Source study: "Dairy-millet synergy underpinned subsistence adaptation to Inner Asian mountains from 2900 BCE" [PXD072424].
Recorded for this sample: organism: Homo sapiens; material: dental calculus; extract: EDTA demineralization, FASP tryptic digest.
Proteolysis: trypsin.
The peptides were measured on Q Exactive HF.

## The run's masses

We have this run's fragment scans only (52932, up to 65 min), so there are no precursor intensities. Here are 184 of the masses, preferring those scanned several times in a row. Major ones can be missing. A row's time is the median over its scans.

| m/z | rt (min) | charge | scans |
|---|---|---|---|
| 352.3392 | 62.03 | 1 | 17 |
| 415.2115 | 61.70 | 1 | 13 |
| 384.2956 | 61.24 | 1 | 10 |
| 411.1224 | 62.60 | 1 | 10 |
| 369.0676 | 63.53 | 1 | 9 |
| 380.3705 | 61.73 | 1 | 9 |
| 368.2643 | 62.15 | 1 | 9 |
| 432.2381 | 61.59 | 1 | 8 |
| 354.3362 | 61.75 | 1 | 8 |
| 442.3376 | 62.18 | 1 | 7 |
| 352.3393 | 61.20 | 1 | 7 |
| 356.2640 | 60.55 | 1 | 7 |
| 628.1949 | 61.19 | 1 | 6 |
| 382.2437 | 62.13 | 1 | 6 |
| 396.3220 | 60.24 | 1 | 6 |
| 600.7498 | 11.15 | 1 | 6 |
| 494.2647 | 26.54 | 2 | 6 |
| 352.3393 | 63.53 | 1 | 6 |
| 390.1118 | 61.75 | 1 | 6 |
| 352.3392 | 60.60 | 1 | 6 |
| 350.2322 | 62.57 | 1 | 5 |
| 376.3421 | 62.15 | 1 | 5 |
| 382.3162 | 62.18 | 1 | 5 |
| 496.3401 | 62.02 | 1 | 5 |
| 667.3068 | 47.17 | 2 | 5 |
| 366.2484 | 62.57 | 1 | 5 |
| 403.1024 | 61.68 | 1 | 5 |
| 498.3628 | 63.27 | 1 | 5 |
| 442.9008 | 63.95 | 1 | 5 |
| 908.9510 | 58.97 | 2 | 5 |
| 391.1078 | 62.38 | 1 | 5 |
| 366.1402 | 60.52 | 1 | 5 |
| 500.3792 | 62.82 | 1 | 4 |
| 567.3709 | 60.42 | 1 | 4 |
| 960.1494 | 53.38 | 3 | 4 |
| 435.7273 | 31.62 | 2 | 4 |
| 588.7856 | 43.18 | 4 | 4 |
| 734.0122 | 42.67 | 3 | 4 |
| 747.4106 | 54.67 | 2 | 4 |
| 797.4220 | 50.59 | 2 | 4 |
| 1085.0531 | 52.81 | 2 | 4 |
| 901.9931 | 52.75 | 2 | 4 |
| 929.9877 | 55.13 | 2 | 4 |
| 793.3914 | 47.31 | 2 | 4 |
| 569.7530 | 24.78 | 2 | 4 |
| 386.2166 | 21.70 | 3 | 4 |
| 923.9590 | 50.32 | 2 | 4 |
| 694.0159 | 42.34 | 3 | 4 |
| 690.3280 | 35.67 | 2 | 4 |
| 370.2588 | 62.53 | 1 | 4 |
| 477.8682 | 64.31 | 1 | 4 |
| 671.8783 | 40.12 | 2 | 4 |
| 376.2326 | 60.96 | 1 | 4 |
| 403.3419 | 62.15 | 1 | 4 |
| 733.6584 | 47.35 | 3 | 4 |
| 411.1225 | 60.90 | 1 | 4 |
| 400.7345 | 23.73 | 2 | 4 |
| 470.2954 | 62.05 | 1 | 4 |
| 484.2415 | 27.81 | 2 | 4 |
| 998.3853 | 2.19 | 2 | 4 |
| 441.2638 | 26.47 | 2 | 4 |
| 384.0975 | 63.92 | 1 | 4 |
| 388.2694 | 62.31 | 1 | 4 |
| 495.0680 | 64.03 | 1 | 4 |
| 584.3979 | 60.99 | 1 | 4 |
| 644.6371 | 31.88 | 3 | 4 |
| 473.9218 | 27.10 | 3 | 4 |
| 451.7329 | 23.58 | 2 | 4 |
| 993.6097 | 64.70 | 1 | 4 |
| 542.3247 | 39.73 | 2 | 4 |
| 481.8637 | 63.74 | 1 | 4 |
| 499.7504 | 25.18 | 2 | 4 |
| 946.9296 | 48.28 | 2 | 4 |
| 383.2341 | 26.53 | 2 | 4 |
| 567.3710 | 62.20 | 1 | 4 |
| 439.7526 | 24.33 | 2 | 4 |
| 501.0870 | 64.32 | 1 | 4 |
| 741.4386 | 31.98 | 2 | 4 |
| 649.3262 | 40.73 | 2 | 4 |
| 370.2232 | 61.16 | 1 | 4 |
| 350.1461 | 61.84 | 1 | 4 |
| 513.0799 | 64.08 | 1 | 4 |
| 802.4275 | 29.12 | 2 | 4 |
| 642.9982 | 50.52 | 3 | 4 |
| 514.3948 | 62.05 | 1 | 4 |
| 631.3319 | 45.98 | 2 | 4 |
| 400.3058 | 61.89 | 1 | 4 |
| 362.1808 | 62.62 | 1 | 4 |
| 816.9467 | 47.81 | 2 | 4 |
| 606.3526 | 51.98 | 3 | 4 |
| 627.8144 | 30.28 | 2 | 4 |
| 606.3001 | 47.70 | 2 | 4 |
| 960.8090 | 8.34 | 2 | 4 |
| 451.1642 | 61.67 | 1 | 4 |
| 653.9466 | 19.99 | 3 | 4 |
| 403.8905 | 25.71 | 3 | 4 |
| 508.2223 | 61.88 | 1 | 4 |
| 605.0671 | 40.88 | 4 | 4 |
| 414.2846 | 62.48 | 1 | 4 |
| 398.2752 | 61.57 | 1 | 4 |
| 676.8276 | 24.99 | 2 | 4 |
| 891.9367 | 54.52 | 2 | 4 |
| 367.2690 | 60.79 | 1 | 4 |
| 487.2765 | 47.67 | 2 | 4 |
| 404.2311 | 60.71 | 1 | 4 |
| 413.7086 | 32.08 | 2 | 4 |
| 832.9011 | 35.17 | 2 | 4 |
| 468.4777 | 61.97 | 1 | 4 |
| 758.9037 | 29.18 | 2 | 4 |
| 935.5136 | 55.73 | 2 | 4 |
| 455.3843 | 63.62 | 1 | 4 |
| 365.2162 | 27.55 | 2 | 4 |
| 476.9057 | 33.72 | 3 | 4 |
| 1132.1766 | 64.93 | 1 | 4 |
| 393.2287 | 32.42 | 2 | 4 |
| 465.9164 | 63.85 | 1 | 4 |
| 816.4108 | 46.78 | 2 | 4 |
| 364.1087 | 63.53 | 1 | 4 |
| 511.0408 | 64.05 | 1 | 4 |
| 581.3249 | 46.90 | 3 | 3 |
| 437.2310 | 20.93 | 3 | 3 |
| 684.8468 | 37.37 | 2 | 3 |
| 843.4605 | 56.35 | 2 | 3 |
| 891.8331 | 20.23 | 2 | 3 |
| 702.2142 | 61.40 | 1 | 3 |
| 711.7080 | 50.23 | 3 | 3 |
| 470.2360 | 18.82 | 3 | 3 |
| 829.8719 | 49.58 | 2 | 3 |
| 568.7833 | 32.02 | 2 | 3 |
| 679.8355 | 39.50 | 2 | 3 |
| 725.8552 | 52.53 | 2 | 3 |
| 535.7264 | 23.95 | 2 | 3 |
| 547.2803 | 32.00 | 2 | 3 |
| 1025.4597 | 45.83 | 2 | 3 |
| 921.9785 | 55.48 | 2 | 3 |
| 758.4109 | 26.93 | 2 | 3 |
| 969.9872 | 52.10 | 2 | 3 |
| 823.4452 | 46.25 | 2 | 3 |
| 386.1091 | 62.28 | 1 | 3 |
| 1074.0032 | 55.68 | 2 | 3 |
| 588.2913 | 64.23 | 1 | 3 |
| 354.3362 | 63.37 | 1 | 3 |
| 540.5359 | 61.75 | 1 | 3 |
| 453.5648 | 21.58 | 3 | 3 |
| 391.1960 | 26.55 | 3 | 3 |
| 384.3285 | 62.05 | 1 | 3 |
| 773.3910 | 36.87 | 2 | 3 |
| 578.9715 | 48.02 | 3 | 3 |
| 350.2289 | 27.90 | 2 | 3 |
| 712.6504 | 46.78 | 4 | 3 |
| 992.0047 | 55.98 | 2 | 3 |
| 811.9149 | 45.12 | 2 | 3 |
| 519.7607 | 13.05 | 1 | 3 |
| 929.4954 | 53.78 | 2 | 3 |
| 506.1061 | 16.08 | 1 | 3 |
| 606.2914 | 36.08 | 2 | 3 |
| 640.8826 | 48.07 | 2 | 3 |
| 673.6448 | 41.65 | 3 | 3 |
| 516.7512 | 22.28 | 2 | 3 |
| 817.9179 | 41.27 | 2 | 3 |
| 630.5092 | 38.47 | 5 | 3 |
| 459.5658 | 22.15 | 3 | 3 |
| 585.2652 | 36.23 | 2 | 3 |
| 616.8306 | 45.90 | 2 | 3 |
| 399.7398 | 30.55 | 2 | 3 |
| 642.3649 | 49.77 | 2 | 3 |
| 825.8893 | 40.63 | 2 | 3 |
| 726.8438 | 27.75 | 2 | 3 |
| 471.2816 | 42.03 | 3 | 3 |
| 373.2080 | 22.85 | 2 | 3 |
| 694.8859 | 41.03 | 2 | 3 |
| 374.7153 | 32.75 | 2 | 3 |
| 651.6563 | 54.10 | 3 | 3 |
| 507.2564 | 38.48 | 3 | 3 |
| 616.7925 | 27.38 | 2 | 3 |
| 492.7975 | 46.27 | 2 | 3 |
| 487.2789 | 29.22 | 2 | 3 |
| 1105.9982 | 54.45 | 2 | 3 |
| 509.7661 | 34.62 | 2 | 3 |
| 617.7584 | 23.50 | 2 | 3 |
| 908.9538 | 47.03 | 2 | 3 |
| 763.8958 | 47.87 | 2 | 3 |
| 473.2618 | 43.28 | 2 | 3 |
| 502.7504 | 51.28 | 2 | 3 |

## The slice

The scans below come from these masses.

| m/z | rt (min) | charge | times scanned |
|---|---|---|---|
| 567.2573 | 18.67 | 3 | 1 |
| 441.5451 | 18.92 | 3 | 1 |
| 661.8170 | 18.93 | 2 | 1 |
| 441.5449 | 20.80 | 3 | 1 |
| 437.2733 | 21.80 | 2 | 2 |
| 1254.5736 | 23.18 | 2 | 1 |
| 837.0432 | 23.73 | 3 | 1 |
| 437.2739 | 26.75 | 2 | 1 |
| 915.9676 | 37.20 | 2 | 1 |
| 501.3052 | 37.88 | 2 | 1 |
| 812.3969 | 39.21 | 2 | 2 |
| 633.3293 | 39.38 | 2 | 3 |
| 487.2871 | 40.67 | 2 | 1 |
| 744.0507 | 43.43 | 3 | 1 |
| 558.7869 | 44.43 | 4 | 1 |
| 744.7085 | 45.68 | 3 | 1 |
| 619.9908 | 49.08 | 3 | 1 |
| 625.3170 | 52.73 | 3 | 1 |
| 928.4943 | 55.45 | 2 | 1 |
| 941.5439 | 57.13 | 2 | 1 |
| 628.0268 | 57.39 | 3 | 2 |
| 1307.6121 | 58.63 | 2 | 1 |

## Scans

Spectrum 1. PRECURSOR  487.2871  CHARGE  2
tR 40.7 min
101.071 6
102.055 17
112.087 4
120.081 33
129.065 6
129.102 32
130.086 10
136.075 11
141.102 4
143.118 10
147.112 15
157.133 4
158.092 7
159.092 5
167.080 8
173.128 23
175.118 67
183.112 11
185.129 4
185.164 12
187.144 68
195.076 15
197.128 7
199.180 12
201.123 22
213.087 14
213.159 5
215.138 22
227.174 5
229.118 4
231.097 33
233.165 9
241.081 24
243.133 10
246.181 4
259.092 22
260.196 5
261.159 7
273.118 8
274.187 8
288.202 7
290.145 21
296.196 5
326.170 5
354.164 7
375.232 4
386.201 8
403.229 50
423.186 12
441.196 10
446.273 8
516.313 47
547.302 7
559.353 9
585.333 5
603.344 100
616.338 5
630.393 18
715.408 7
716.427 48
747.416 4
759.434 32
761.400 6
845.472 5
Proposed peptide: TLQ(deam)ALALSR
Est. probability: 0.98
Explained peaks:
112.087 → Imm-R-NH3
158.092 → y1-NH3
175.118 → y1
187.144 → a2
197.128 → b2-H2O
215.138 → b2
326.170 → b3-H2O
375.232 → y3
446.273 → y4
559.353 → y5
630.393 → y6
759.434 → y7

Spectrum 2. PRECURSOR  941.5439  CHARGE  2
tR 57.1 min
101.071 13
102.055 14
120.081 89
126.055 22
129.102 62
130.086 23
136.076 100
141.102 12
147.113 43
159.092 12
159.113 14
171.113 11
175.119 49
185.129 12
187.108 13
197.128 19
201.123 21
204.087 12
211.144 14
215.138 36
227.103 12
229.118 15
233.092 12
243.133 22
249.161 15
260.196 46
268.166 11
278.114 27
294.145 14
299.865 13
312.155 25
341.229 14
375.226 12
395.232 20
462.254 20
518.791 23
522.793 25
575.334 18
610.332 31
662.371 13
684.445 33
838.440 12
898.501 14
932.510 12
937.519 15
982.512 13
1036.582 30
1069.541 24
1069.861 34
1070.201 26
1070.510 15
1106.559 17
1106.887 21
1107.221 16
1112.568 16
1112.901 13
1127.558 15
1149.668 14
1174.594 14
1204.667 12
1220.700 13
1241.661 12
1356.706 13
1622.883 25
Proposed peptide: ALRPGN(deam)VEVVIATVSDLK
Est. probability: 0.85
Other candidates: something unlisted (0.15)
Explained peaks:
102.055 → Imm-E
129.102 → y1-H2O
130.086 → y1-NH3
147.113 → y1
185.129 → b2
260.196 → y2
341.229 → b3
375.226 → y3
462.254 → y4
518.791 → b10^2+
575.334 → b11^2+
610.332 → b6
662.371 → y6
838.440 → b8
937.519 → b9
1036.582 → b10
1149.668 → b11
1220.700 → b12
1622.883 → b16

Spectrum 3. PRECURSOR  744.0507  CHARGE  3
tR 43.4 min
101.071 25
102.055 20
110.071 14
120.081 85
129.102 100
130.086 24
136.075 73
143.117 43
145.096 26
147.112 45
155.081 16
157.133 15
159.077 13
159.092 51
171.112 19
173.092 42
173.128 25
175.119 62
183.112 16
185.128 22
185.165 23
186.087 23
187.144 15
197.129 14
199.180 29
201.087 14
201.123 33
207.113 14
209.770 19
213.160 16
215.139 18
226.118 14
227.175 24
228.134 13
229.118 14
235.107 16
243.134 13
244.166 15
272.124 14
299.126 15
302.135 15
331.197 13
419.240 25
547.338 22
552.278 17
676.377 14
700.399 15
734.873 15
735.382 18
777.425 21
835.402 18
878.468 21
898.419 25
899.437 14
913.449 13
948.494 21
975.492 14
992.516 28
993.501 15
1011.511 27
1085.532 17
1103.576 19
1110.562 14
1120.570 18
Proposed peptide: GIWEHQFLVQNTTEKPFR
Est. probability: 0.99
Explained peaks:
101.071 → Imm-Q
102.055 → Imm-E
110.071 → Imm-H
120.081 → Imm-F
143.117 → a2
159.092 → Imm-W
171.112 → b2
175.119 → y1
419.240 → y3
547.338 → y4
552.278 → y9-NH3^2+
676.377 → y5
777.425 → y6
878.468 → y7
898.419 → b7
975.492 → y8-NH3
992.516 → y8
993.501 → b8-H2O
1011.511 → b8
1110.562 → b9
1120.570 → y9

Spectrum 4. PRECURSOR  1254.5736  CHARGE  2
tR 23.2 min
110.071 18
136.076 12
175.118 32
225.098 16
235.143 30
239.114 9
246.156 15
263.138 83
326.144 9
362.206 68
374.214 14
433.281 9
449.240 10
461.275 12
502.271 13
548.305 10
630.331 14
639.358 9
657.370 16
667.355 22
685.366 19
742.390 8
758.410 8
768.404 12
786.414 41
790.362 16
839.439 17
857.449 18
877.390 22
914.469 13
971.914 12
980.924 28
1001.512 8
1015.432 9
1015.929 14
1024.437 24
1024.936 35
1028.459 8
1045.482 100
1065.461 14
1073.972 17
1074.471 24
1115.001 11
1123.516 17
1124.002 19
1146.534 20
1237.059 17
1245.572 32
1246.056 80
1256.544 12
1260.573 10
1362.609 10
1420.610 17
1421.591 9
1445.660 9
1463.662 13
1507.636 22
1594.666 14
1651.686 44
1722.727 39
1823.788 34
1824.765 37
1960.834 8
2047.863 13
Proposed peptide: YVVVSHTAGSSC(cam)NTPASC(cam)QQQAR
Est. probability: 0.99
Explained peaks:
110.071 → Imm-H
136.076 → Imm-Y
175.118 → y1
225.098 → internal-SH
235.143 → a2
239.114 → internal-HT
246.156 → y2
263.138 → b2
326.144 → internal-SHT
362.206 → b3
374.214 → y3
433.281 → a4
461.275 → b4
502.271 → y4
548.305 → b5
630.331 → y5
657.370 → a6
667.355 → b6-H2O
685.366 → b6
768.404 → b7-H2O
786.414 → b7
790.362 → y6
839.439 → b8-H2O
857.449 → b8
877.390 → y7
914.469 → b9
971.914 → y18-H2O^2+
980.924 → y18^2+
1001.512 → b10
1015.432 → y19-H2O^2+
1015.929 → y19-NH3^2+
1024.437 → y19^2+
1024.936 → y19^2+ iso1
1028.459 → y9-NH3
1045.482 → y9
1065.461 → y20-NH3^2+
1073.972 → y20^2+
1074.471 → y20^2+ iso1
1146.534 → y10
1245.572 → parent-H2O^2+
1246.056 → parent-NH3^2+
1260.573 → y11
1362.609 → b13
1420.610 → y12
1463.662 → b14
1507.636 → y13
1594.666 → y14
1651.686 → y15
1722.727 → y16
1823.788 → y17
1960.834 → y18
2047.863 → y19

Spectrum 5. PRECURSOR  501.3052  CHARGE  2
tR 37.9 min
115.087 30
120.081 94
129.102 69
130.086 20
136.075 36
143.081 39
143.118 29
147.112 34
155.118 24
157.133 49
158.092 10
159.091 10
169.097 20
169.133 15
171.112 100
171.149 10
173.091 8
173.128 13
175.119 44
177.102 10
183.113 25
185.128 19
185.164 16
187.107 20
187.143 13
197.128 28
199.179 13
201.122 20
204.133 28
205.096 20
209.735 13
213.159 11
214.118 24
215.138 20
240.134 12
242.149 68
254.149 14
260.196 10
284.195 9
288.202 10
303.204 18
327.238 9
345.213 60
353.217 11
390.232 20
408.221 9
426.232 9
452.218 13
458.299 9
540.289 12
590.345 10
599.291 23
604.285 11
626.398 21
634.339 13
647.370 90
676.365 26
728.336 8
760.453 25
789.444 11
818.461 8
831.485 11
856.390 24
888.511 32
Proposed peptide: LGAIGSLSVGK
Est. probability: 0.99
Explained peaks:
129.102 → y1-H2O
130.086 → y1-NH3
143.118 → a2
147.112 → y1
171.112 → b2
187.107 → y2-NH3
204.133 → y2
242.149 → b3
303.204 → y3
390.232 → y4
590.345 → y6
647.370 → y7
760.453 → y8
831.485 → y9
888.511 → y10

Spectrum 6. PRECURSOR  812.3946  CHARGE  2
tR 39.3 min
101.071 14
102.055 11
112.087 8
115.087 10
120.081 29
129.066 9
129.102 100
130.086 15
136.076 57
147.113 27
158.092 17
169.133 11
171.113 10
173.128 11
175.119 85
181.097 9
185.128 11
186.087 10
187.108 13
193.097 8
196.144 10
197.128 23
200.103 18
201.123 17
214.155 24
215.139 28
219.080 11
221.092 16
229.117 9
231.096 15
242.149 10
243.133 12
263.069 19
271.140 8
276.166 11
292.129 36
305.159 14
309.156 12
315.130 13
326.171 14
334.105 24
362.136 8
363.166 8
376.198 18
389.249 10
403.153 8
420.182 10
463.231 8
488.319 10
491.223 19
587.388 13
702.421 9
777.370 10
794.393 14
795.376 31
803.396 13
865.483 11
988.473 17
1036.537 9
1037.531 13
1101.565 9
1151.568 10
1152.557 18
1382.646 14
Proposed peptide: QITEN(deam)GN(deam)YDVVITR
Est. probability: 0.98
Explained peaks:
101.071 → a1
102.055 → Imm-E
112.087 → Imm-R-NH3
136.076 → Imm-Y
158.092 → y1-NH3
175.119 → y1
214.155 → a2
242.149 → b2
276.166 → y2
326.171 → b3-NH3
389.249 → y3
488.319 → y4
587.388 → y5
702.421 → y6
803.396 → parent-H2O^2+
865.483 → y7
1037.531 → y9
1152.557 → y10
1382.646 → y12

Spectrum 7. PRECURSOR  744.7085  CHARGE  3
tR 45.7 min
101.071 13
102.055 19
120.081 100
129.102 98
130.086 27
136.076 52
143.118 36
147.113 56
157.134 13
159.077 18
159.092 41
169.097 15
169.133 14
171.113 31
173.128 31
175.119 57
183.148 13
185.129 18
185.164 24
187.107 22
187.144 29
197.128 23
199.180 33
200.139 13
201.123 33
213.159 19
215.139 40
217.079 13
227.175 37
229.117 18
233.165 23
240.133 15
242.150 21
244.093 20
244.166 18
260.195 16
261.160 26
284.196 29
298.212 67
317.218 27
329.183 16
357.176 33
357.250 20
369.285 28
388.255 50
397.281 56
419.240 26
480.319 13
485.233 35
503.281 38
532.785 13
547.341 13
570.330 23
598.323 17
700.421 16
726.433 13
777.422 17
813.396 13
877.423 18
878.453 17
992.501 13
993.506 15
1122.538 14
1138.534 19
Compared with scan 3, the neutral mass is about 1.97 Da heavier. The peaks in common include that scan's b2, y1, y3, y4 and y6. Moved by the same mass: that scan's y9 to 1122.538.
Proposed peptide: GIWEHQFLVQ(deam)N(deam)TTEKPFR
Est. probability: 0.60
Other candidates: something unlisted (0.40)
Explained peaks:
101.071 → Imm-Q
102.055 → Imm-E
120.081 → Imm-F
143.118 → a2
159.092 → Imm-W
171.113 → b2
175.119 → y1
419.240 → y3
547.341 → y4
777.422 → y6
993.506 → y8
1122.538 → y9

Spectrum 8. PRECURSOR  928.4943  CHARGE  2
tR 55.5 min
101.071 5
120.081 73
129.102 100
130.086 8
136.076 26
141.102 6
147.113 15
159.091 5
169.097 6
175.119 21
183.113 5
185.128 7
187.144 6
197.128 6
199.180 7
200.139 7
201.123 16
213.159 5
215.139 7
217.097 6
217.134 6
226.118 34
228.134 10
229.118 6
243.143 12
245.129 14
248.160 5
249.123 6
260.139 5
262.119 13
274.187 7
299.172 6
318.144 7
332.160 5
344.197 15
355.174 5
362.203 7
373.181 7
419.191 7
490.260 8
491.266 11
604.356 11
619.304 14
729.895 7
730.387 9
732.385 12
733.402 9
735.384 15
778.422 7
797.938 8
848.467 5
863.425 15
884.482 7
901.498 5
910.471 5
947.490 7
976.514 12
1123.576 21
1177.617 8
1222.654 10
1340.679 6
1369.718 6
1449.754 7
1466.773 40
Proposed peptide: FNKPFVFLMIEQNTK
Est. probability: 0.99
Explained peaks:
101.071 → Imm-Q
120.081 → Imm-F
129.102 → y1-H2O
130.086 → y1-NH3
147.113 → y1
248.160 → y2
262.119 → b2
344.197 → y3-H2O
362.203 → y3
373.181 → b3-NH3
490.260 → y4
491.266 → internal-PFVF
619.304 → y5
732.385 → y6
733.402 → b6
735.384 → internal-PFVFLM
797.938 → y13^2+
863.425 → y7
976.514 → y8
1123.576 → y9
1222.654 → y10
1369.718 → y11
1449.754 → y12-NH3
1466.773 → y12

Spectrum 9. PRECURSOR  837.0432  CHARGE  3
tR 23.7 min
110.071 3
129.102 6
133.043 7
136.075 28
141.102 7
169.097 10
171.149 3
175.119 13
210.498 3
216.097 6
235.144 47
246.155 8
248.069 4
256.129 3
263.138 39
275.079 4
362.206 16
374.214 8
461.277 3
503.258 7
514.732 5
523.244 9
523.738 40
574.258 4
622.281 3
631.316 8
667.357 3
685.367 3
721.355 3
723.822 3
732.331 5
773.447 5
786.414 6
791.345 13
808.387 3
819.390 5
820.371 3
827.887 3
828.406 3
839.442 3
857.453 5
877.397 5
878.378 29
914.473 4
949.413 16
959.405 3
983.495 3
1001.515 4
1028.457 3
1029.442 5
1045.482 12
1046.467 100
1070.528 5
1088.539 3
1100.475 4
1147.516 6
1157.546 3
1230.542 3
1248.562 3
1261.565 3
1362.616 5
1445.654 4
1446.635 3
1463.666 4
Relative to scan 4, the neutral mass is about 0.98 Da heavier. The peaks in common include that scan's b8, b9, b10, b13, b14, y1, y2 and y3. Moved by the same mass: that scan's y4 to 503.258, y5 to 631.316, y6 to 791.345, y7 to 878.378, y9 to 1046.467.
Proposed peptide: YVVVSHTAGSSC(cam)NTPASC(cam)QQ(deam)QAR
Est. probability: 0.90
Other candidates: YVVVSHTAGSSC(cam)NTPASC(cam)QQQ(deam)AR (0.05)
Explained peaks for the leading candidate:
110.071 → Imm-H
133.043 → Imm-C(cam)
136.075 → Imm-Y
141.102 → internal-PA-CO
169.097 → internal-PA
175.119 → y1
216.097 → internal-NT
235.144 → a2
246.155 → y2
248.069 → internal-SC(cam)
256.129 → internal-PAS
263.138 → b2
275.079 → internal-C(cam)N
362.206 → b3
374.214 → y3
461.277 → b4
503.258 → y4
514.732 → y9-H2O^2+
523.738 → y9^2+
574.258 → y10^2+
622.281 → y11-H2O^2+
631.316 → y5
667.357 → b6-H2O
685.367 → b6
723.822 → b14-NH3^2+
732.331 → b14^2+
786.414 → b7
791.345 → y6
839.442 → b8-H2O
857.453 → b8
878.378 → y7
914.473 → b9
949.413 → y8
983.495 → b10-H2O
1001.515 → b10
1028.457 → y9-H2O
1029.442 → y9-NH3
1046.467 → y9
1070.528 → b11-H2O
1088.539 → b11
1147.516 → y10
1230.542 → b12-H2O
1248.562 → b12
1261.565 → y11
1362.616 → b13
1445.654 → b14-H2O
1446.635 → b14-NH3
1463.666 → b14

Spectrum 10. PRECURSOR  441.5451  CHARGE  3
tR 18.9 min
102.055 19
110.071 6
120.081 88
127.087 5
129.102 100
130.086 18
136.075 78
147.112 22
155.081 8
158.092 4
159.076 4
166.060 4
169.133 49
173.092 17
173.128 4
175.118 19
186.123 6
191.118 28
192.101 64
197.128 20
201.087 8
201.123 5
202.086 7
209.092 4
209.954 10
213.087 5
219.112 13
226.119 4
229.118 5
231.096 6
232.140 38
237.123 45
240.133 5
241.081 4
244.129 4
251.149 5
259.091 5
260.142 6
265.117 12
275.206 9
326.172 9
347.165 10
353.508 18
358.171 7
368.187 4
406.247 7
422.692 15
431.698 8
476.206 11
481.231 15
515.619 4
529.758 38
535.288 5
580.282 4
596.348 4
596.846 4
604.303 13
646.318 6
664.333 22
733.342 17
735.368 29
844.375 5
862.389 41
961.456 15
Proposed peptide: YTPVEEKQ(deam)N(deam)GR
Est. probability: 0.99
Explained peaks:
102.055 → Imm-E
136.075 → Imm-Y
158.092 → y1-NH3
175.118 → y1
232.140 → y2
237.123 → a2
265.117 → b2
326.172 → internal-PVE
347.165 → y3
353.508 → y9^3+
358.171 → y6-H2O^2+
422.692 → y7-H2O^2+
431.698 → y7^2+
476.206 → y4
481.231 → y8^2+
529.758 → y9^2+
580.282 → y10^2+
604.303 → y5
733.342 → y6
844.375 → y7-H2O
862.389 → y7
961.456 → y8

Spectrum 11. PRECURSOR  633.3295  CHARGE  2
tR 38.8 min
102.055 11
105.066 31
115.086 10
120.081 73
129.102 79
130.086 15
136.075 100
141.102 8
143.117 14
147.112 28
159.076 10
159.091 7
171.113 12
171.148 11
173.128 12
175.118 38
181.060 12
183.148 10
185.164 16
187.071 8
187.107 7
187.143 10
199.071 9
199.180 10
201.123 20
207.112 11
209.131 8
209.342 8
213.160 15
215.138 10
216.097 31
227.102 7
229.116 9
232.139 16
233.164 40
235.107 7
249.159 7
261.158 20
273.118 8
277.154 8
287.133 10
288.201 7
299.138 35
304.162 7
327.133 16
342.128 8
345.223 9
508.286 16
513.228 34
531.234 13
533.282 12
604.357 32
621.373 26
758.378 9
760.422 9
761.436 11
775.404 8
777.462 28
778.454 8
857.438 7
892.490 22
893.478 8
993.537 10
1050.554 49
Proposed peptide: SQGTDGVLYLGR
Est. probability: 0.99
Explained peaks:
136.075 → Imm-Y
175.118 → y1
199.071 → b2-NH3
216.097 → b2
232.139 → y2
273.118 → b3
287.133 → internal-QGT
345.223 → y3
508.286 → y4
621.373 → y5
777.462 → y7
892.490 → y8
993.537 → y9
1050.554 → y10

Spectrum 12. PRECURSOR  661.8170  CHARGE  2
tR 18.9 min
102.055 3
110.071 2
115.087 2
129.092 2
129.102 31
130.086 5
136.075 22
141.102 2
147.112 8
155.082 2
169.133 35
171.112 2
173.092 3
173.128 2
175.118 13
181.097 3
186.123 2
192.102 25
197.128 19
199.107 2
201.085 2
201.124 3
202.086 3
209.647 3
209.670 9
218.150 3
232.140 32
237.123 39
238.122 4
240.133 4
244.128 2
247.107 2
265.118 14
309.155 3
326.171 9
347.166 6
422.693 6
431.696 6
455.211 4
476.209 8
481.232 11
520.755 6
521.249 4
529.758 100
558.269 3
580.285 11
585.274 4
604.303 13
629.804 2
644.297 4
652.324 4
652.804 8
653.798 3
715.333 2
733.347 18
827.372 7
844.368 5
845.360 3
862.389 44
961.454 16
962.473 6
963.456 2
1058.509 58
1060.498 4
Same neutral mass as scan 10, in a different charge state and at about the same time. Shared peaks include scan 10's y5, y6, y7, y7^2+, y8, y8^2+, y9^2+ and y10^2+.
Proposed peptide: YTPVEEKQ(deam)N(deam)GR
Est. probability: 0.99
Explained peaks:
102.055 → Imm-E
136.075 → Imm-Y
169.133 → internal-PV-CO
171.112 → internal-TP-CO
175.118 → y1
181.097 → internal-TP-H2O
197.128 → internal-PV
199.107 → internal-TP
232.140 → y2
237.123 → a2
247.107 → b2-H2O
265.118 → b2
326.171 → internal-PVE
347.166 → y3
422.693 → y7-H2O^2+
431.696 → y7^2+
455.211 → internal-PVEE
476.209 → y4
481.232 → y8^2+
520.755 → y9-H2O^2+
521.249 → y9-NH3^2+
529.758 → y9^2+
580.285 → y10^2+
604.303 → y5
652.804 → parent-H2O^2+
715.333 → y6-H2O
733.347 → y6
845.360 → y7-NH3
862.389 → y7
961.454 → y8
1058.509 → y9

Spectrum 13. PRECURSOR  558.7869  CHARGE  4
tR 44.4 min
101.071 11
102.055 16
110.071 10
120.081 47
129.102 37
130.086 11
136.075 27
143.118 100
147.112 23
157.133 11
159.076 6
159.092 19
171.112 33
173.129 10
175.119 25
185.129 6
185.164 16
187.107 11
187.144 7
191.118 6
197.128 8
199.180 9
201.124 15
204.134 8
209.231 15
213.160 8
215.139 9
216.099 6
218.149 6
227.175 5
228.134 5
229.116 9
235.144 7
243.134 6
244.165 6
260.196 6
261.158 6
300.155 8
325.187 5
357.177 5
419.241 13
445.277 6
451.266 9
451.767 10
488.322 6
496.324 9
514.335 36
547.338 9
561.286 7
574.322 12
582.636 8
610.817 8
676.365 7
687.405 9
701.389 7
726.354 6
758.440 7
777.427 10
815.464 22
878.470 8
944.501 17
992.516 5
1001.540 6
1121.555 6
Proposed peptide: GIWEHQFLVQ(deam)NTTEKPFR isolated at M+1
Est. probability: 0.90
Explained peaks:
101.071 → Imm-Q
102.055 → Imm-E
110.071 → Imm-H
120.081 → Imm-F
143.118 → a2
159.092 → Imm-W
171.112 → b2
175.119 → y1
419.241 → y3
547.338 → y4
561.286 → y9^2+
582.636 → y14^3+
610.817 → y10^2+
777.427 → y6
878.470 → y7
992.516 → y8
1121.555 → y9

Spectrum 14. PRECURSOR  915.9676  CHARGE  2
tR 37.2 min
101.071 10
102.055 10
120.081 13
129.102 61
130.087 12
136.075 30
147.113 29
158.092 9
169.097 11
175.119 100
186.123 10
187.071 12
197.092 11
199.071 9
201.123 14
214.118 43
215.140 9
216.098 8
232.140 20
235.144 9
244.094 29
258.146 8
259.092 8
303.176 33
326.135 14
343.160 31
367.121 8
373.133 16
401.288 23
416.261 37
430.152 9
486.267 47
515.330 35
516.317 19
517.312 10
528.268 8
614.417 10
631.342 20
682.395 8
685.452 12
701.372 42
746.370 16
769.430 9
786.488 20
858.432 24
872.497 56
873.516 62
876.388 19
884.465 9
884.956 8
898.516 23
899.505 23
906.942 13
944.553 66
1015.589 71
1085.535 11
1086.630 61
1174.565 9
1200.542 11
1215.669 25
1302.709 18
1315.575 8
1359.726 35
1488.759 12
Proposed peptide: VNEEGSEAAASTAVVIAGR
Est. probability: 0.99
Explained peaks:
102.055 → Imm-E
158.092 → y1-NH3
175.119 → y1
186.123 → a2
187.071 → internal-EG
197.092 → b2-NH3
214.118 → b2
216.098 → internal-NE-CO
232.140 → y2
244.094 → internal-NE
259.092 → internal-EE
303.176 → y3
326.135 → b3-NH3
343.160 → b3
373.133 → internal-NEE
416.261 → y4
515.330 → y5
786.488 → y8
873.516 → y9
944.553 → y10
1015.589 → y11
1086.630 → y12
1215.669 → y13
1302.709 → y14
1359.726 → y15
1488.759 → y16

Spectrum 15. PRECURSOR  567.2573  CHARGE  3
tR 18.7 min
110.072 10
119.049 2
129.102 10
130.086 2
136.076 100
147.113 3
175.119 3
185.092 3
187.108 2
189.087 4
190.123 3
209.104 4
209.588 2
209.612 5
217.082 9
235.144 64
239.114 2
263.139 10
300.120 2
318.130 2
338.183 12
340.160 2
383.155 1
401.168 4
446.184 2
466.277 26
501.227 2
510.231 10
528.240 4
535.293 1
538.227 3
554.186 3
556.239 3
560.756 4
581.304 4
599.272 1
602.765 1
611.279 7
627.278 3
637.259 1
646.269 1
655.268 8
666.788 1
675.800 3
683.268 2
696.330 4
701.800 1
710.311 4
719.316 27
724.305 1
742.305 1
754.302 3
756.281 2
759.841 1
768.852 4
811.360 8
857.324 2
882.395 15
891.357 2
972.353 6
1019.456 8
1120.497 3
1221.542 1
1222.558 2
Proposed peptide: YVSETTHADN(deam)DYRK
Est. probability: 0.99
Explained peaks:
110.072 → Imm-H
129.102 → y1-H2O
130.086 → y1-NH3
136.076 → Imm-Y
147.113 → y1
187.108 → internal-VS
189.087 → internal-SE-CO
209.104 → internal-HA
217.082 → internal-SE
235.144 → a2
239.114 → internal-TH
263.139 → b2
300.120 → internal-SET-H2O
318.130 → internal-SET
340.160 → y5-NH3^2+
466.277 → y3
501.227 → y8-H2O^2+
510.231 → y8^2+
560.756 → y9^2+
581.304 → y4
602.765 → y10-NH3^2+
611.279 → y10^2+
666.788 → y11-H2O^2+
675.800 → y11^2+
696.330 → y5
710.311 → y12-H2O^2+
719.316 → y12^2+
759.841 → y13-H2O^2+
768.852 → y13^2+
811.360 → y6
882.395 → y7
1019.456 → y8
1120.497 → y9
1221.542 → y10

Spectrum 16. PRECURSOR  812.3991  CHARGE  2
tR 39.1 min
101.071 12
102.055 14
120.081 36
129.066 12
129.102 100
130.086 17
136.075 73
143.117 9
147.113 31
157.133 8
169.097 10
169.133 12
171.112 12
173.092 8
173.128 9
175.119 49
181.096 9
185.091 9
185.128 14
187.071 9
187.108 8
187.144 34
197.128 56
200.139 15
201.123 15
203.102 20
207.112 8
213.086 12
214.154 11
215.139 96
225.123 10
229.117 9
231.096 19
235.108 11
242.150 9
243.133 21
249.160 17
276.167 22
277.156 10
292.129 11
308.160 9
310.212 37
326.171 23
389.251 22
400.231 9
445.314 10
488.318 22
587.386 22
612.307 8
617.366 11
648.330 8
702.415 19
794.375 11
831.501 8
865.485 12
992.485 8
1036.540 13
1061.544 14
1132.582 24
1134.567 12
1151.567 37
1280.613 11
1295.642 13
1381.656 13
Same precursor as scan 6 and at about the same time. A modification may sit on another residue here, which would move the fragments between the two sites. Shared peaks include scan 6's y1, y2, y3, y4, y5 and y6.
Proposed peptide: Q(deam)ITEN(deam)GNYDVVITR
Est. probability: 0.85
Other candidates: QITEN(deam)GNYDVVITR isolated at M+1 (0.15)
Explained peaks for the leading candidate:
102.055 → a1
136.075 → Imm-Y
175.119 → y1
215.139 → a2
225.123 → b2-H2O
243.133 → b2
276.167 → y2
326.171 → b3-H2O
389.251 → y3
488.318 → y4
587.386 → y5
702.415 → y6
1036.540 → y9
1151.567 → y10
1280.613 → y11
1381.656 → y12

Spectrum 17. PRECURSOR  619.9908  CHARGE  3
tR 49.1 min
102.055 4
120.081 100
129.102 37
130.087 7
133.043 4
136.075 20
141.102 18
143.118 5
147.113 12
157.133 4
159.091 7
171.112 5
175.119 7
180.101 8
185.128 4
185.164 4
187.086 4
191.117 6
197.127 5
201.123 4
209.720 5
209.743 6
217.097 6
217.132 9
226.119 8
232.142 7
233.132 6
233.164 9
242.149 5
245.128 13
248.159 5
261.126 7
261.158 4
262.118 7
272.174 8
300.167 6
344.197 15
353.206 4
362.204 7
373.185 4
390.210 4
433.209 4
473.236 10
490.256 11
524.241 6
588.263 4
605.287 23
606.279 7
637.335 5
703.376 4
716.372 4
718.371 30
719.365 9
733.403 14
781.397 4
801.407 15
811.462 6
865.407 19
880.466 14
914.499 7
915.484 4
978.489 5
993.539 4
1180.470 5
Proposed peptide: FNKPFVFLMIEQ(deam)NTK isolated at M+1
Est. probability: 0.50
Other candidates: FNKPFVFLMIEQ(deam)N(deam)TK (0.20); FNKPFVFLMIEQN(deam)TK isolated at M+1 (0.10); something unlisted (0.20)
Explained peaks for the leading candidate:
102.055 → Imm-E
120.081 → Imm-F
129.102 → y1-H2O
130.087 → y1-NH3
147.113 → y1
248.159 → y2
262.118 → b2
344.197 → y3-H2O
362.204 → y3
373.185 → b3-NH3
390.210 → b3
473.236 → y4-H2O
716.372 → b6-NH3
733.403 → b6
880.466 → b7
993.539 → b8

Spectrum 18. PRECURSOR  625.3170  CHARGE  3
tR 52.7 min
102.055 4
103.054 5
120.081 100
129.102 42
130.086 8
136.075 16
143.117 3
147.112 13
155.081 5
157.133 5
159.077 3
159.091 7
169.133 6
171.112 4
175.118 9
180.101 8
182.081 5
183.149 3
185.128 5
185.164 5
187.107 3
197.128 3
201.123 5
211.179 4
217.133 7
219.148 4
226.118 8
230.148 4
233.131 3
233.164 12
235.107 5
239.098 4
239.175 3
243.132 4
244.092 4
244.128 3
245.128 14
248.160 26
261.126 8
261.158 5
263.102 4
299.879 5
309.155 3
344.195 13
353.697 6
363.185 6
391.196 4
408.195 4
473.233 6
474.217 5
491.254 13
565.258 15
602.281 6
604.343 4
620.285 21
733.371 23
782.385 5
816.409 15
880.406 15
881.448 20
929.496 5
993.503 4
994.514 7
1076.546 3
Proposed peptide: FN(deam)KPFVFLM(ox)IEQN(deam)TK
Est. probability: 0.95
Explained peaks:
102.055 → Imm-E
120.081 → Imm-F
129.102 → y1-H2O
130.086 → y1-NH3
147.112 → y1
217.133 → internal-PF-CO
230.148 → y2-H2O
233.131 → internal-LM(ox)-CO
233.164 → internal-FL-CO
235.107 → a2
243.132 → internal-IE
244.092 → internal-QN(deam)
244.128 → internal-N(deam)K
245.128 → internal-PF
248.160 → y2
261.126 → internal-LM(ox)
261.158 → internal-FL
263.102 → b2
309.155 → b5-H2O^2+
344.195 → internal-PFV
363.185 → y3
391.196 → b3
408.195 → internal-FLM(ox)
473.233 → y4-H2O
474.217 → y4-NH3
602.281 → y5-H2O
604.343 → internal-PFVFL
620.285 → y5
733.371 → y6
816.409 → y7-CH4SO
880.406 → y7
881.448 → b7
929.496 → y8-CH4SO

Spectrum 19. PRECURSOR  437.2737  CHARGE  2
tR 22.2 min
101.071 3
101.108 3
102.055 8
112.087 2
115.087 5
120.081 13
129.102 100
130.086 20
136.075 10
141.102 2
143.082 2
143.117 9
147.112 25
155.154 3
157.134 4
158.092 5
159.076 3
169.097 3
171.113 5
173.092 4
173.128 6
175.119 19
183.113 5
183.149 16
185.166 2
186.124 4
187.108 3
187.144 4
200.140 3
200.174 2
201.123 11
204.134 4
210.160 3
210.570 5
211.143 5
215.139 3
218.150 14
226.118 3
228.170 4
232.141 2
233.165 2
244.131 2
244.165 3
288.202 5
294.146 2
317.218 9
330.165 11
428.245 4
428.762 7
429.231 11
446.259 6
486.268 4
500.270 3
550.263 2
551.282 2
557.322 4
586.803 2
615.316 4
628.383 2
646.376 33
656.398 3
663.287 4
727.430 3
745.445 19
Proposed peptide: KELQ(deam)KVK
Est. probability: 0.40
Other candidates: TGIVEKVK (0.15); VKIESLGK (0.05); something unlisted (0.40)
Explained peaks for the leading candidate:
101.108 → a1
102.055 → Imm-E
129.102 → y1-H2O
130.086 → y1-NH3
147.112 → y1
228.170 → y2-H2O
428.762 → parent-NH3^2+
500.270 → b4
727.430 → b6
745.445 → y6

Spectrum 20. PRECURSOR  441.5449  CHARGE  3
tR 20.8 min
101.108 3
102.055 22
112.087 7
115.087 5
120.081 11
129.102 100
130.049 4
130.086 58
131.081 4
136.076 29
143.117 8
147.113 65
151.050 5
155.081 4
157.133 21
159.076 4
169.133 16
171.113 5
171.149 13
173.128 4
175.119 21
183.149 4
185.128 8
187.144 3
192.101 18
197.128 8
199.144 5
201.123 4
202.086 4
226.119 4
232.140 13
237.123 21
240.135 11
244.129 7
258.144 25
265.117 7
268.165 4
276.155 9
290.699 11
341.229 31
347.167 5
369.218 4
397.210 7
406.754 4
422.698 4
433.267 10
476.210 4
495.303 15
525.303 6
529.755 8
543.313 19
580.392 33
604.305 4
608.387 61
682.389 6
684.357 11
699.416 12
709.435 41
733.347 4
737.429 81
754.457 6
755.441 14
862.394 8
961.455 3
Same precursor as scan 10, but 2 min later. The peaks in common include that scan's y2, y3, y4, y5, y6, y7, y8 and y9^2+.
Proposed peptide: YTPVEEKQ(deam)N(deam)GR
Est. probability: 0.90
Explained peaks:
101.108 → Imm-K
102.055 → Imm-E
112.087 → Imm-R-NH3
136.076 → Imm-Y
175.119 → y1
232.140 → y2
237.123 → a2
265.117 → b2
347.167 → y3
422.698 → y7-H2O^2+
476.210 → y4
529.755 → y9^2+
604.305 → y5
733.347 → y6
862.394 → y7
961.455 → y8

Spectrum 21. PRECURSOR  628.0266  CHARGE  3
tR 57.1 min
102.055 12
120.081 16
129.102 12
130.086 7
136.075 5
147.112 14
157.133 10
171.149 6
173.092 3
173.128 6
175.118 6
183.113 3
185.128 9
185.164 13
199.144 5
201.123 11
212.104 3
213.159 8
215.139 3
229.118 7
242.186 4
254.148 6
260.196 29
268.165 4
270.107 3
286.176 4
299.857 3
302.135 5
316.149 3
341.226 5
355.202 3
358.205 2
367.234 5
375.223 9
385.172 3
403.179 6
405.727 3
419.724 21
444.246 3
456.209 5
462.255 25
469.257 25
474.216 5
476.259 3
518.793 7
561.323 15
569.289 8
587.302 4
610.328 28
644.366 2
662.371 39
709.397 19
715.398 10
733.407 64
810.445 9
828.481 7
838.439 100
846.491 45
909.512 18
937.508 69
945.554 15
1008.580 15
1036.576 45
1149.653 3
The same neutral mass as scan 2, at another charge and at about the same time. Recurring here: that scan's b10, b10^2+, b11, y1, y2, y3, y4 and y6.
Proposed peptide: ALRPGN(deam)VEVVIATVSDLK
Est. probability: 0.95
Explained peaks:
102.055 → Imm-E
129.102 → y1-H2O
130.086 → y1-NH3
147.112 → y1
157.133 → a2
171.149 → internal-VV-CO
173.092 → internal-AT
173.128 → internal-TV-CO
183.113 → internal-TV-H2O
185.128 → b2
185.164 → internal-VI-CO
199.144 → internal-VV
201.123 → internal-TV
213.159 → internal-VI
229.118 → internal-VE
242.186 → y2-H2O
260.196 → y2
268.165 → internal-IAT-H2O
270.107 → internal-PGN(deam)
286.176 → internal-IAT
302.135 → internal-VSD
316.149 → internal-SDL
341.226 → b3
355.202 → b7^2+
358.205 → y7-H2O^2+
375.223 → y3
403.179 → internal-TVSD
419.724 → b8^2+
444.246 → y4-H2O
462.255 → y4
469.257 → b9^2+
518.793 → b10^2+
561.323 → y5
610.328 → b6
644.366 → y6-H2O
662.371 → y6
709.397 → b7
715.398 → y7-H2O
733.407 → y7
810.445 → a8
828.481 → y8-H2O
838.439 → b8
846.491 → y8
909.512 → a9
937.508 → b9
945.554 → y9
1008.580 → a10
1036.576 → b10
1149.653 → b11

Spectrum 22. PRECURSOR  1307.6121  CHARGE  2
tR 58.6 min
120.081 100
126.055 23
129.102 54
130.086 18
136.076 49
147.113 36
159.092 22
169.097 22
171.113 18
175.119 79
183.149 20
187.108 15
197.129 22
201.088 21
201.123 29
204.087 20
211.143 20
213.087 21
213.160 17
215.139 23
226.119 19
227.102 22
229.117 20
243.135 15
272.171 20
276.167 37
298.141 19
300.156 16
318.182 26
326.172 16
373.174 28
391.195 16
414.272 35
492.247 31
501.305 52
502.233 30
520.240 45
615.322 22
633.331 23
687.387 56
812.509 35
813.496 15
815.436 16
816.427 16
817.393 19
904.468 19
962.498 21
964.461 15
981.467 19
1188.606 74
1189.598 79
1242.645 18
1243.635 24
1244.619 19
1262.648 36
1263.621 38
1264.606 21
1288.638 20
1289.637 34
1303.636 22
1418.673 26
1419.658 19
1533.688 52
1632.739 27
Proposed peptide: SDIGFLSNFVDN(deam)DPEFQWSGPIK isolated at M+1
Est. probability: 0.90
Explained peaks:
120.081 → Imm-F
129.102 → y1-H2O
130.086 → y1-NH3
147.113 → y1
159.092 → Imm-W
298.141 → b3-H2O
318.182 → internal-IGF
373.174 → b4
414.272 → y4
492.247 → a5
501.305 → y5
502.233 → b5-H2O
520.240 → b5
615.322 → b6-H2O
633.331 → b6
687.387 → y6
815.436 → y7
962.498 → y8
981.467 → b9
1188.606 → y10
1303.636 → y11
1418.673 → y12
1533.688 → y13
1632.739 → y14

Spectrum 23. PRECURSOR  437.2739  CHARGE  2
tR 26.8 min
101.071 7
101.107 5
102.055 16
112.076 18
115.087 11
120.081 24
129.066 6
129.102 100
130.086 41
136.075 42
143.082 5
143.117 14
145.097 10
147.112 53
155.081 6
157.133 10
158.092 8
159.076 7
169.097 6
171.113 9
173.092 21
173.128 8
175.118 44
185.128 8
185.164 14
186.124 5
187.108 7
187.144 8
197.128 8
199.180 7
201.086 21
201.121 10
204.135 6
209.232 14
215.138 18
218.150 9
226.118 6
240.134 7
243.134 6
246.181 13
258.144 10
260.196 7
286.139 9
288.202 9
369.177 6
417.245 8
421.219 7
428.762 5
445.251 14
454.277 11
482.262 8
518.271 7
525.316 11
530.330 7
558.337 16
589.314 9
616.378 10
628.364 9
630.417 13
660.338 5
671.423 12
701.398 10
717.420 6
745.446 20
Proposed peptide: KELQ(deam)KVK
Est. probability: 0.60
Other candidates: KEAVSLVK (0.15); something unlisted (0.25)
Explained peaks for the leading candidate:
101.107 → a1
102.055 → Imm-E
129.102 → y1-H2O
130.086 → y1-NH3
147.112 → y1
240.134 → b2-H2O
246.181 → y2
258.144 → b2
428.762 → parent-NH3^2+
482.262 → b4-H2O
628.364 → b5
745.446 → y6

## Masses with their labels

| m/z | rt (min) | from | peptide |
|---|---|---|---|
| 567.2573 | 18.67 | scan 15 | YVSETTHADN(deam)DYRK |
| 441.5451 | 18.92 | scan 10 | YTPVEEKQ(deam)N(deam)GR |
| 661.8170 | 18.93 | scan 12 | YTPVEEKQ(deam)N(deam)GR |
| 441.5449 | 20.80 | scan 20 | YTPVEEKQ(deam)N(deam)GR |
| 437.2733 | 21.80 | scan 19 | KELQ(deam)KVK (only a guess) |
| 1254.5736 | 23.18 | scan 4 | YVVVSHTAGSSC(cam)NTPASC(cam)QQQAR |
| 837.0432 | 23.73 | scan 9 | YVVVSHTAGSSC(cam)NTPASC(cam)QQ(deam)QAR (site uncertain) |
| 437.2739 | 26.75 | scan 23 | KELQ(deam)KVK (uncertain) |
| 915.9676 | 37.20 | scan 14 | VNEEGSEAAASTAVVIAGR |
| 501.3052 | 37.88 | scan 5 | LGAIGSLSVGK |
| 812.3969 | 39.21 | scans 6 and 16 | QITEN(deam)GN(deam)YDVVITR |
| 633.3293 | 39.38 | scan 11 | SQGTDGVLYLGR |
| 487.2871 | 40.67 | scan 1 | TLQ(deam)ALALSR |
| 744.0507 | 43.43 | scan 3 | GIWEHQFLVQNTTEKPFR |
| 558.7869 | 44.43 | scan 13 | GIWEHQFLVQ(deam)NTTEKPFR isolated at M+1 |
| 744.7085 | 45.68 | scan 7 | GIWEHQFLVQ(deam)N(deam)TTEKPFR (uncertain) |
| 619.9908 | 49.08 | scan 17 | FNKPFVFLMIEQ(deam)NTK isolated at M+1 (uncertain) |
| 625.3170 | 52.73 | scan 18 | FN(deam)KPFVFLM(ox)IEQN(deam)TK |
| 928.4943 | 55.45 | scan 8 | FNKPFVFLMIEQNTK |
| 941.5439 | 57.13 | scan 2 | ALRPGN(deam)VEVVIATVSDLK |
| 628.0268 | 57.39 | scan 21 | ALRPGN(deam)VEVVIATVSDLK |
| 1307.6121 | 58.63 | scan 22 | SDIGFLSNFVDN(deam)DPEFQWSGPIK isolated at M+1 |